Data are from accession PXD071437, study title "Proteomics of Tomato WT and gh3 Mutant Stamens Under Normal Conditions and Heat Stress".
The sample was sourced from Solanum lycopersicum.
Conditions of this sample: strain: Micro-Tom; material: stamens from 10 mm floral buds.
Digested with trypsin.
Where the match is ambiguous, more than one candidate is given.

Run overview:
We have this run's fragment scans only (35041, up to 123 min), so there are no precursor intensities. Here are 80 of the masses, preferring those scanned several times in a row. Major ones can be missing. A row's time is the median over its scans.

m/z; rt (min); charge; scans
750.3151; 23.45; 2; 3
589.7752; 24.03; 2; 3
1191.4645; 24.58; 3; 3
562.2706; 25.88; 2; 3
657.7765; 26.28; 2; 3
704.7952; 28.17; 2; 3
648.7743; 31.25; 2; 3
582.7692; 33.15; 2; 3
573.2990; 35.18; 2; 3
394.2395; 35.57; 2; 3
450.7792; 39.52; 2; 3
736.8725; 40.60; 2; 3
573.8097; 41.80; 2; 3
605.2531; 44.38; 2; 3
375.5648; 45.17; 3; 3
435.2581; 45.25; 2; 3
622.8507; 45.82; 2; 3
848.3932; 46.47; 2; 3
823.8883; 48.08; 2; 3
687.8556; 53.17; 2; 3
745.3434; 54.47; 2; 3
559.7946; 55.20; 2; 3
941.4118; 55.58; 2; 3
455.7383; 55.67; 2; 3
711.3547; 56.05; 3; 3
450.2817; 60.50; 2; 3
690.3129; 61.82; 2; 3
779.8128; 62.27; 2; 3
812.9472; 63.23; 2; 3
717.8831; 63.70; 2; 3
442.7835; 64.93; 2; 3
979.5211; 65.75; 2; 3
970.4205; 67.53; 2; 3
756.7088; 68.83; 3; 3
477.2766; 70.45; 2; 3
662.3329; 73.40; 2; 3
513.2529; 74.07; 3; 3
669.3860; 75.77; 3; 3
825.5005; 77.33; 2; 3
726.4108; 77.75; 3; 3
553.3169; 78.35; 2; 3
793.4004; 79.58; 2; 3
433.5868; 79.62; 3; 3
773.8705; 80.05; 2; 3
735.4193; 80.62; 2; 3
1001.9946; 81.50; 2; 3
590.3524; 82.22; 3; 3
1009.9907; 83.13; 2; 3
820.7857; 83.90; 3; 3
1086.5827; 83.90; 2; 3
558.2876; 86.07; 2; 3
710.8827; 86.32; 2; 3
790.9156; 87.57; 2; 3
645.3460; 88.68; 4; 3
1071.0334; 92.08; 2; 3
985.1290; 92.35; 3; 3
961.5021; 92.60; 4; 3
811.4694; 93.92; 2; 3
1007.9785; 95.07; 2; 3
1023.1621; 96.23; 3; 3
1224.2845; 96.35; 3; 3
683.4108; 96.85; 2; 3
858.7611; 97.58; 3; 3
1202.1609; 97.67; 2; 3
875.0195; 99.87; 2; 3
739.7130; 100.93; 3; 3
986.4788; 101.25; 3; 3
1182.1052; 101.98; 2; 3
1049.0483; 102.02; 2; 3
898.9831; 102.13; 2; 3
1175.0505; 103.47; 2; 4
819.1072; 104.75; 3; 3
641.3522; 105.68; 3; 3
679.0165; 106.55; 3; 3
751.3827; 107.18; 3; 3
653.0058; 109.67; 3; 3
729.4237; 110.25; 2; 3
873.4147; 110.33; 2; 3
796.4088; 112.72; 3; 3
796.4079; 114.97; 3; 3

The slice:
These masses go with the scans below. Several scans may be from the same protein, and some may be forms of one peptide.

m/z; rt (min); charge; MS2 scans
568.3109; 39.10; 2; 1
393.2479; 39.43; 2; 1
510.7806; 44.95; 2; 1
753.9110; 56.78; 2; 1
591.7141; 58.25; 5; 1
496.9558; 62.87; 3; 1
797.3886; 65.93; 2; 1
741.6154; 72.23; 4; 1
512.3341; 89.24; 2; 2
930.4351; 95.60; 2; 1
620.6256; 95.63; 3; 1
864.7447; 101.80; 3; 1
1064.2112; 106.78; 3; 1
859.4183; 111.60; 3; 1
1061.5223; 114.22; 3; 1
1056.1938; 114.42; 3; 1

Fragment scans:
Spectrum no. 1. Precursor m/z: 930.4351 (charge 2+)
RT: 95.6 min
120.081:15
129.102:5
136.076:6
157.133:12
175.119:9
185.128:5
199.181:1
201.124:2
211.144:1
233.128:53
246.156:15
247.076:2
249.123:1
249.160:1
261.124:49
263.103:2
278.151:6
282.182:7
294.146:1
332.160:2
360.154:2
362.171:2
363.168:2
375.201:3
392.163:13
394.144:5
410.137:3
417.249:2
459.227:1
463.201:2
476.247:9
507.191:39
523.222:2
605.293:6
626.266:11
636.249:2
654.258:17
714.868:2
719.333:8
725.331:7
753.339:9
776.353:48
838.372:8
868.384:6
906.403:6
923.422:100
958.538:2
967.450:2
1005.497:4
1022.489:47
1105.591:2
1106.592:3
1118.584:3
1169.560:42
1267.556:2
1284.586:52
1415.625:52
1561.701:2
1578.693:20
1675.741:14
Putative IDs: {"ALPYMDFVFGNETEAR": "99%"}
Assigned peaks:
120.081,imm(F)
136.076,imm(Y)
157.133,a2
175.119,y1
185.128,b2
211.144,LP internal
233.128,PY-28 internal
246.156,y2
247.076,MD internal
261.124,PY internal
263.103,DF internal
282.182,b3
362.171,DFV internal
375.201,y3
392.163,PYM internal
394.144,MDF internal
410.137,YMD internal
476.247,y4
507.191,PYMD internal
605.293,y5
654.258,PYMDF internal
719.333,y6
776.353,y7
906.403,y8-17
923.422,y8
1022.489,y9
1169.560,y10
1267.556,y11-17
1284.586,y11
1415.625,y12
1578.693,y13
1675.741,y14

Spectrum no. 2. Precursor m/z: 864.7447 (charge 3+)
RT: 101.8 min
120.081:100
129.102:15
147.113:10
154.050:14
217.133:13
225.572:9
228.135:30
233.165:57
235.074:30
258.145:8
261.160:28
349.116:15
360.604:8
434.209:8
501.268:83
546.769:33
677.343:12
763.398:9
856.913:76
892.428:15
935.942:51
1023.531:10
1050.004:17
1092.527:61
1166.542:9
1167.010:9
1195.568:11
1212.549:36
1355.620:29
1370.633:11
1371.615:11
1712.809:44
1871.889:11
Putative IDs: {"IFSM(ox)NLSAPFIC(cam)EFFRDPQEK": "90%"}
Assigned peaks:
120.081,imm(F)
129.102,y1-18
147.113,y1
228.135,NL internal
233.165,a2
235.074,SM(ox) internal
258.145,y2-18
261.160,b2
349.116,SM(ox)N internal
501.268,y4
856.913,y13^2
892.428,y14^2
935.942,y15^2
1166.542,y19^2
1195.568,y9
1355.620,y10
1712.809,y13

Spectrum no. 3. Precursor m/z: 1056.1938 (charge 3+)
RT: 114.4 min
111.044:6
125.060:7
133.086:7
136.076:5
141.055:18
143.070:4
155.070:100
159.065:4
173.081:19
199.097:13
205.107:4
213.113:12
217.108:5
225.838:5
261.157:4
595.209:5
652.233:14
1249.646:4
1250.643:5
Putative IDs: {"(ac)-MEYEGILLGM(ox)GNPLLDISAVIDQDFLNK": "60%"}
Assigned peaks:
136.076,imm(Y)
261.157,y2
595.209,b4
652.233,b5
1249.646,y11
1250.643,y11 iso1

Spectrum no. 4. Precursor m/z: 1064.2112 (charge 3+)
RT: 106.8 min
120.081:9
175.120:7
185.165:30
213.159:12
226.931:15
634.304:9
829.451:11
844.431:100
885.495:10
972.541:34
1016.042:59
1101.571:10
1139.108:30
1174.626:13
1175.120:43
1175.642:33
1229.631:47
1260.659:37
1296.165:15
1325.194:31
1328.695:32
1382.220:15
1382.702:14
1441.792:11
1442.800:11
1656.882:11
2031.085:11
Putative IDs: {"LVDTNGAGDAFVGGFLSQLVQEKPIAEC(cam)VR": "99%"}
Assigned peaks:
120.081,imm(F)
175.120,y1
185.165,a2
213.159,b2
634.304,y5
844.431,y7
885.495,y15^2
972.541,y8
1016.042,y18^2
1101.571,y9
1139.108,y20^2
1174.626,y21^2
1229.631,y10
1260.659,y23^2
1296.165,y24^2
1328.695,y11
1441.792,y12
1442.800,y12 iso1
1656.882,y14
2031.085,y18

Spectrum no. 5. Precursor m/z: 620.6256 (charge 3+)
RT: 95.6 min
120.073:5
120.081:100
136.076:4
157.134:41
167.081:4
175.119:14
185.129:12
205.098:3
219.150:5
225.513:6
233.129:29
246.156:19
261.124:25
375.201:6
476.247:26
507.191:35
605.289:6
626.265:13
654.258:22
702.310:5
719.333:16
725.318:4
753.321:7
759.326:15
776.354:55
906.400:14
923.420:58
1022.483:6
The same neutral mass as scan 1, at another charge and at about the same time. The peaks in common include that scan's y2, y3, y4, y5, y6, y7, y8 and y9.
Putative IDs: {"ALPYMDFVFGNETEAR": "99%"}
Assigned peaks:
120.081,imm(F)
136.076,imm(Y)
157.134,a2
175.119,y1
185.129,b2
205.098,FG internal
233.129,PY-28 internal
246.156,y2
261.124,PY internal
375.201,y3
476.247,y4
507.191,PYMD internal
605.289,y5
654.258,PYMDF internal
702.310,y6-17
719.333,y6
759.326,y7-17
776.354,y7
906.400,y8-17
923.420,y8
1022.483,y9

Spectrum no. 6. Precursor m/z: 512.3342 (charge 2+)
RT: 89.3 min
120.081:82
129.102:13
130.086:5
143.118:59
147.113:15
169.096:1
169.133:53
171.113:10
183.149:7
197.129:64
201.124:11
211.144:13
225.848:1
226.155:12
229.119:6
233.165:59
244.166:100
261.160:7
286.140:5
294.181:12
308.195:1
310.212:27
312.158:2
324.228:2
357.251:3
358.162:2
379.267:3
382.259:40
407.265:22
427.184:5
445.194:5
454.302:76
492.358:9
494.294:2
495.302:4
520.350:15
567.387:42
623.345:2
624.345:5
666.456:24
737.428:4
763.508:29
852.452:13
Putative IDs: {"LFPVIPLPK": "99%"}
Assigned peaks:
120.081,imm(F)
129.102,y1-18
130.086,y1-17
147.113,y1
169.133,PV-28 internal
183.149,IP-28 internal
197.129,PV internal
211.144,IP internal
226.155,y2-18
233.165,a2
244.166,y2
261.160,b2
308.195,PLP internal
310.212,PVI internal
324.228,IPL internal
357.251,y3
382.259,y7^2
407.265,PVIP internal
454.302,y4
520.350,PVIPL internal
567.387,y5
666.456,y6
763.508,y7

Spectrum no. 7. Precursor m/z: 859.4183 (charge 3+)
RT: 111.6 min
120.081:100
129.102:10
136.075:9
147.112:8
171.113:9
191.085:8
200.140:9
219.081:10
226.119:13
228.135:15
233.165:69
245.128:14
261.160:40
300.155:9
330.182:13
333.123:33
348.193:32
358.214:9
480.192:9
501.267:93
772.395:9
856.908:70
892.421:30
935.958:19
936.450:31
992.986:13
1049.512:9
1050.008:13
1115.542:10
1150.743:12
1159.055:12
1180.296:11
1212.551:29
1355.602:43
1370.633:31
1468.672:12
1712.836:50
Against scan 2, the neutral mass is about 15.98 Da lighter. The peaks in common include scan 2's b2, y1, y4, y10, y13, y13^2, y14^2 and y15^2.
Putative IDs: {"IFSMNLSAPFIC(cam)EFFRDPQEK": "99%"}
Assigned peaks:
120.081,imm(F)
129.102,y1-18
147.112,y1
191.085,SM-28 internal
200.140,NL-28 internal
219.081,SM internal
226.119,PQ internal
228.135,NL internal
233.165,a2
245.128,PF internal
261.160,b2
330.182,b3-18
333.123,SMN internal
348.193,b3
358.214,PFI internal
480.192,FSMN internal
501.267,y4
772.395,y6
856.908,y13^2
892.421,y14^2
935.958,y15^2
1049.512,y17^2
1050.008,y17^2 iso1
1355.602,y10
1468.672,y11
1712.836,y13

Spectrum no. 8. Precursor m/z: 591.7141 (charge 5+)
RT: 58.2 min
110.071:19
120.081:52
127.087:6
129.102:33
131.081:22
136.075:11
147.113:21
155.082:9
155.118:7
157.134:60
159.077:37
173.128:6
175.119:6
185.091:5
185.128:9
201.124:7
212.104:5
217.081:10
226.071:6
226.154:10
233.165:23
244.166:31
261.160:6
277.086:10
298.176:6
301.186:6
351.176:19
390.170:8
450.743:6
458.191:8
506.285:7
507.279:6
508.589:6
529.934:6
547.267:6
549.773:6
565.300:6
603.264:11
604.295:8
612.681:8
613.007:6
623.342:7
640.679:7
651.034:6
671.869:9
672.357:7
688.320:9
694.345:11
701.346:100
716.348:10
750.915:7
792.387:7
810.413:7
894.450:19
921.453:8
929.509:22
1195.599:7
Putative IDs: unidentified

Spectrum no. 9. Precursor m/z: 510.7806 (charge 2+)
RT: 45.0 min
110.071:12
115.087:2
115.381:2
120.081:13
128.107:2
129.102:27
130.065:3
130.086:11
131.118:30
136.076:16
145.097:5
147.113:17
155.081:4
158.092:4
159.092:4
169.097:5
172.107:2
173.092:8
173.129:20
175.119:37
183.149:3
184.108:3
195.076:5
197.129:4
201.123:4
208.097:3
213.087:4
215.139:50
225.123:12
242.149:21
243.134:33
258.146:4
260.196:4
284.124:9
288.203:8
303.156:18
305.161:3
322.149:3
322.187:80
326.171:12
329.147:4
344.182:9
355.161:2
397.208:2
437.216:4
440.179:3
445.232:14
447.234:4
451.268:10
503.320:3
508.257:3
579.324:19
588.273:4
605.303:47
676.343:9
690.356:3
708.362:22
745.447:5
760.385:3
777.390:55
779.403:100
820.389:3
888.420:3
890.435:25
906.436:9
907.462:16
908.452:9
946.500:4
Putative IDs: {"LQAEQYIR": "90%"}
Assigned peaks:
136.076,imm(Y)
158.092,y1-17
175.119,y1
225.123,b2-17
242.149,b2
288.203,y2
329.147,QAE internal
445.232,y7-18^2
451.268,y3
579.324,y4
690.356,y5-18
708.362,y5
779.403,y6
890.435,y7-17
907.462,y7
Probably mixed in: LETAPADFR, charge 2, m/z 510.26; its peaks: b2 243.134, y2 322.187, b3 344.182, y3 437.216, y5 605.303, y6 676.343, y7 777.390, y8 906.436

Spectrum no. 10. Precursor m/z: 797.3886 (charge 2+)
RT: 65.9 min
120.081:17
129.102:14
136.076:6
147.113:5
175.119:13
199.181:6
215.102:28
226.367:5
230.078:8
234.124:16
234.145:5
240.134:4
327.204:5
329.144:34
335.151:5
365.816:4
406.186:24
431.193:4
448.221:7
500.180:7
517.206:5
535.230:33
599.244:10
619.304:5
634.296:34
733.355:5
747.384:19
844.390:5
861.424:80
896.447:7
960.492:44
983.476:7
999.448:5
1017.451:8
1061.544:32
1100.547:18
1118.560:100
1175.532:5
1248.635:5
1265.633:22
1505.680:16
Putative IDs: {"VDNFGTVNLVEAC(cam)R": "99%"}
Assigned peaks:
120.081,imm(F)
175.119,y1
215.102,b2
230.078,DN internal
327.204,VNL internal
329.144,b3
335.151,y2
406.186,y3
535.230,y4
634.296,b6
733.355,b7
747.384,y6
844.390,y7-17
861.424,y7
960.492,b9
1061.544,y9
1100.547,y10-18
1118.560,y10
1265.633,y11

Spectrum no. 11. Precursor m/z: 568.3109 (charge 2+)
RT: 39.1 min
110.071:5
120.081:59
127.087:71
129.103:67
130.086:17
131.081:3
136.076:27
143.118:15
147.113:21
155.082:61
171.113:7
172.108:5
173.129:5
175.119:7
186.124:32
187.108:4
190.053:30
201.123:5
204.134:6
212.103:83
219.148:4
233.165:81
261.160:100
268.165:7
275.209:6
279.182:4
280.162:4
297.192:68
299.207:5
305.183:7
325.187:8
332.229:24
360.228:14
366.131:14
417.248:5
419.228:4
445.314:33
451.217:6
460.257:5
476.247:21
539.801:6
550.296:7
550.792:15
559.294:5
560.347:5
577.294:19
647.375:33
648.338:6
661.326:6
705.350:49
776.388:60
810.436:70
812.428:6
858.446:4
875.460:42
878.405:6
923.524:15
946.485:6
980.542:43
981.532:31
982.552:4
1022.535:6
Putative IDs: {"IFVAGATGNTGK": "99%"}
Assigned peaks:
120.081,imm(F)
129.103,y1-18
130.086,y1-17
147.113,y1
186.124,y2-18
187.108,y2-17
204.134,y2
233.165,a2
261.160,b2
305.183,y3
332.229,a3
360.228,b3
419.228,y4
476.247,y5
577.294,y6
648.338,y7
705.350,y8
776.388,y9
875.460,y10
1022.535,y11

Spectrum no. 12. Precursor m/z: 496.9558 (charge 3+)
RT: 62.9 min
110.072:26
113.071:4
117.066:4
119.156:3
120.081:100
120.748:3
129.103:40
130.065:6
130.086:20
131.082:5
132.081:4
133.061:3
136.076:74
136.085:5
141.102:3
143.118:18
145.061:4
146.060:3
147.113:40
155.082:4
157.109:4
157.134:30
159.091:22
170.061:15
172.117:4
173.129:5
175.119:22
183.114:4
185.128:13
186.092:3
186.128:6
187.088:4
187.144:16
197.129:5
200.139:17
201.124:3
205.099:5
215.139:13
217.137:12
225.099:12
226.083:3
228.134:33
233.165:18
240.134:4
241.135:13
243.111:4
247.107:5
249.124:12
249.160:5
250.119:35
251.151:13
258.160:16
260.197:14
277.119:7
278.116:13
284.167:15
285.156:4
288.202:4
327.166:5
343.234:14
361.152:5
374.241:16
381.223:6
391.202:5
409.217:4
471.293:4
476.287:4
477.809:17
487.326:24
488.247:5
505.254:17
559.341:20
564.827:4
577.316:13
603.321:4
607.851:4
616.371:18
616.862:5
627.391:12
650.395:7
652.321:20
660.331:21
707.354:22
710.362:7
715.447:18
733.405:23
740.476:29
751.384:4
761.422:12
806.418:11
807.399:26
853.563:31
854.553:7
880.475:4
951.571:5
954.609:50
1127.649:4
Putative IDs: {"SGINYTIIRPGGLK": "99%"}
Assigned peaks:
117.066,a2
129.103,y1-18
130.086,y1-17
136.076,imm(Y)
145.061,b2
147.113,y1
228.134,GGL internal
240.134,b3-18
260.197,y2
285.156,GIN internal
374.241,y4
471.293,y5
477.809,y9^2
559.341,y10^2
607.851,y11-17^2
627.391,y6
740.476,y7
853.563,y8
954.609,y9

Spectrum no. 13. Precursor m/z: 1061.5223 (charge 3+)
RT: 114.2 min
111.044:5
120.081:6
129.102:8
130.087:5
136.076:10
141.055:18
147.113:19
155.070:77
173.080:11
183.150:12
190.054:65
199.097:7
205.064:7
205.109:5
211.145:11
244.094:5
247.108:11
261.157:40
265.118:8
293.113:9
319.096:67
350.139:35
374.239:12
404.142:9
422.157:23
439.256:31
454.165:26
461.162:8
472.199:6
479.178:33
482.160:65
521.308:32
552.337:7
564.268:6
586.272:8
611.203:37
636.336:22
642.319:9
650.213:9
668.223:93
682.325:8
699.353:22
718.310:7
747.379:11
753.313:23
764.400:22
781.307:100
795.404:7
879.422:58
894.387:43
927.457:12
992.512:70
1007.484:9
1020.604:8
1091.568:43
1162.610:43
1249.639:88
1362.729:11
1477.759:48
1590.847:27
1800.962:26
Putative IDs: {"(ac)-M(ox)EYEGILLGM(ox)GNPLLDISAVIDQDFLNK": "99%"}
Assigned peaks:
120.081,imm(F)
129.102,y1-18
130.087,y1-17
136.076,imm(Y)
147.113,y1
183.150,PL-28 internal
190.054,b1
205.064,GM(ox) internal
211.145,PL internal
244.094,DQ internal
261.157,y2
265.118,EY-28 internal
293.113,EY internal
319.096,b2
374.239,y3
422.157,EYE internal
439.256,PLLD internal
454.165,a3
479.178,EYEG internal
482.160,b3
521.308,y4
552.337,PLLDI internal
611.203,b4
636.336,y5
650.213,b5-18
668.223,b5
753.313,a6
764.400,y6
781.307,b6
879.422,y7
894.387,b7
992.512,y8
1007.484,b8
1091.568,y9
1162.610,y10
1249.639,y11
1362.729,y12
1477.759,y13
1590.847,y14
1800.962,y16

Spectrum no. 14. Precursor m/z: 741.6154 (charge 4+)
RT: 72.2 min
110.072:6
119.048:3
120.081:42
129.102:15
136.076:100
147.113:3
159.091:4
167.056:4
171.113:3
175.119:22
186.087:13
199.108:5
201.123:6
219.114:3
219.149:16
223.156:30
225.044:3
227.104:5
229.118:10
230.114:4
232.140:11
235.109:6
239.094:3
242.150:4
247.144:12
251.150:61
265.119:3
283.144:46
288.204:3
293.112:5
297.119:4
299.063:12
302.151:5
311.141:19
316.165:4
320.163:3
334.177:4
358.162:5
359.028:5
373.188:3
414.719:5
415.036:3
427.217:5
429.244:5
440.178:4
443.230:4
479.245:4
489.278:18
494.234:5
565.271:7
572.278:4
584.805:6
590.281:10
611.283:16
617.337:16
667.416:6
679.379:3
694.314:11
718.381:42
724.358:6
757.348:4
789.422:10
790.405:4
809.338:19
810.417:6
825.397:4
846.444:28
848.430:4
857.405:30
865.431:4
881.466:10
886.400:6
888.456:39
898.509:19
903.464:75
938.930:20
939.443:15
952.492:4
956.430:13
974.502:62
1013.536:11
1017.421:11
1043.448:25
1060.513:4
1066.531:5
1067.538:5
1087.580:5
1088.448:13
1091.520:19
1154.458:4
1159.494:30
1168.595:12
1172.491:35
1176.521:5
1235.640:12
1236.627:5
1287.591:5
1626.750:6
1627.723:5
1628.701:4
Putative IDs: {"HLPMYDEMAAKPTVEYIAGGATQNSIR": "99%"}
Assigned peaks:
110.072,imm(H)
136.076,imm(Y)
171.113,PT-28 internal
175.119,y1
186.087,AGG internal
199.108,PT internal
201.123,TV internal
223.156,a2
229.118,VE internal
230.114,TQ internal
242.150,IAG internal
251.150,b2
265.119,EY-28 internal
288.204,y2
293.112,EY internal
414.719,y8-18^2
427.217,PTVE internal
443.230,y9-18^2
479.245,b4
489.278,y4
590.281,PTVEY internal
617.337,y5
718.381,y6
789.422,y7
790.405,y15^2
846.444,y8
857.405,b15^2
903.464,y9
938.930,b16^2
974.502,y10
1017.421,b8
1087.580,y11
1088.448,b9
1159.494,b10
1287.591,b11
Probably mixed in: FYESFDEAFDGR, charge 2, m/z 741.81; its peaks: y2 232.140, b2 311.141, y4 494.234, y5 565.271, y6 694.314, y7 809.338, y9 1043.448, y10 1172.491

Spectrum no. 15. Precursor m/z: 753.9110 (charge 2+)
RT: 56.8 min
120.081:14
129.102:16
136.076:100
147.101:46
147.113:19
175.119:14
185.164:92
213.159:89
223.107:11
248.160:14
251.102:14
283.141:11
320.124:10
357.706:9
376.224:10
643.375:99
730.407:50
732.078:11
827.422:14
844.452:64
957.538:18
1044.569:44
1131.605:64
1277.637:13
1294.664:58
Putative IDs: {"VLYSSLNSPGQLTK": "99%"}
Assigned peaks:
129.102,y1-18
136.076,imm(Y)
147.113,y1
185.164,a2
213.159,b2
223.107,YS-28 internal
248.160,y2
251.102,YS internal
283.141,PGQ internal
376.224,b3
643.375,y6
730.407,y7
827.422,y8-17
844.452,y8
957.538,y9
1044.569,y10
1131.605,y11
1277.637,y12-17
1294.664,y12

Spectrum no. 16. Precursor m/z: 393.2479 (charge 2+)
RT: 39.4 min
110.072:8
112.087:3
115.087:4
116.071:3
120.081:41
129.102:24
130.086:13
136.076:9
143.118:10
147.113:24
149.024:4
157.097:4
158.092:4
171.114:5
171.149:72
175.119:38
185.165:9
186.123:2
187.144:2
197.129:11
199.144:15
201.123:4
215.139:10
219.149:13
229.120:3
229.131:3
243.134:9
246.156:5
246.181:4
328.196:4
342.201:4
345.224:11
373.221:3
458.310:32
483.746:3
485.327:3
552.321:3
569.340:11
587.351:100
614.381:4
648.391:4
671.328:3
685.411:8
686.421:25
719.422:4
Putative IDs: {"VVEIVAR": "99%"}
Assigned peaks:
112.087,imm(R-17)
143.118,VA-28 internal
158.092,y1-17
171.114,VA internal
171.149,a2
175.119,y1
199.144,b2
201.123,VE-28 internal
215.139,EI-28 internal
229.120,VE internal
229.131,y2-17
243.134,EI internal
246.156,y2
328.196,y3-17
342.201,VEI internal
345.224,y3
458.310,y4
569.340,y5-18
587.351,y5
686.421,y6

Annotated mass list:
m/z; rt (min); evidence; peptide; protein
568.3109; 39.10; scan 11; IFVAGATGNTGK; NAD(P)-binding domain-containing protein (A0A3Q7FNK6)
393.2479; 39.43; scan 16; VVEIVAR; NAD(P)-binding domain-containing protein (A0A3Q7FNK6)
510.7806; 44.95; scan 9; LQAEQYIR; NAD(P)-binding domain-containing protein (A0A3Q7FNK6)
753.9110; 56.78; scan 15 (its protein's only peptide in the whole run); VLYSSLNSPGQLTK; Protein kinase domain-containing protein (A0A3Q7FWD9) (rests on one peptide)
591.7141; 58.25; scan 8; no label; -
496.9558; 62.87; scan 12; SGINYTIIRPGGLK; NAD(P)-binding domain-containing protein (A0A3Q7FNK6)
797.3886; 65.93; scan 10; VDNFGTVNLVEAC(cam)R; NAD(P)-binding domain-containing protein (A0A3Q7FNK6)
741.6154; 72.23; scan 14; HLPMYDEMAAKPTVEYIAGGATQNSIR; a variant or close relative of Adenosine kinase (A0A3Q7IN91)
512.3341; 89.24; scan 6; LFPVIPLPK; a variant or close relative of Adenosine kinase (A0A3Q7IN91)
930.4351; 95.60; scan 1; ALPYMDFVFGNETEAR; a variant or close relative of Adenosine kinase (A0A3Q7IN91)
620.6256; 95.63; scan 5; ALPYMDFVFGNETEAR; a variant or close relative of Adenosine kinase (A0A3Q7IN91)
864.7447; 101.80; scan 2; IFSM(ox)NLSAPFIC(cam)EFFRDPQEK; a variant or close relative of Adenosine kinase (A0A3Q7IN91)
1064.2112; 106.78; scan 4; LVDTNGAGDAFVGGFLSQLVQEKPIAEC(cam)VR; a variant or close relative of Adenosine kinase (A0A3Q7IN91)
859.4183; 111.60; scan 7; IFSMNLSAPFIC(cam)EFFRDPQEK; a variant or close relative of Adenosine kinase (A0A3Q7IN91)
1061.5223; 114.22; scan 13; (ac)-M(ox)EYEGILLGM(ox)GNPLLDISAVIDQDFLNK; Adenosine kinase (A0A3Q7IN91)
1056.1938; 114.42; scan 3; (ac)-MEYEGILLGM(ox)GNPLLDISAVIDQDFLNK (uncertain); Adenosine kinase (A0A3Q7IN91), if the peptide is right

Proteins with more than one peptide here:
- Scans 1, 2, 4, 5, 6, 7, 13 and 14: 6 peptides of Adenosine kinase (A0A3Q7IN91) or of its close relatives. Scan 3 may belong here too.
- Scans 9, 10, 11, 12 and 16: 5 peptides of NAD(P)-binding domain-containing protein (LOC101268541, A0A3Q7FNK6). These scans cover residues 60-71, 148-161, 203-210, 212-225 and 268-274 of its 292 residues.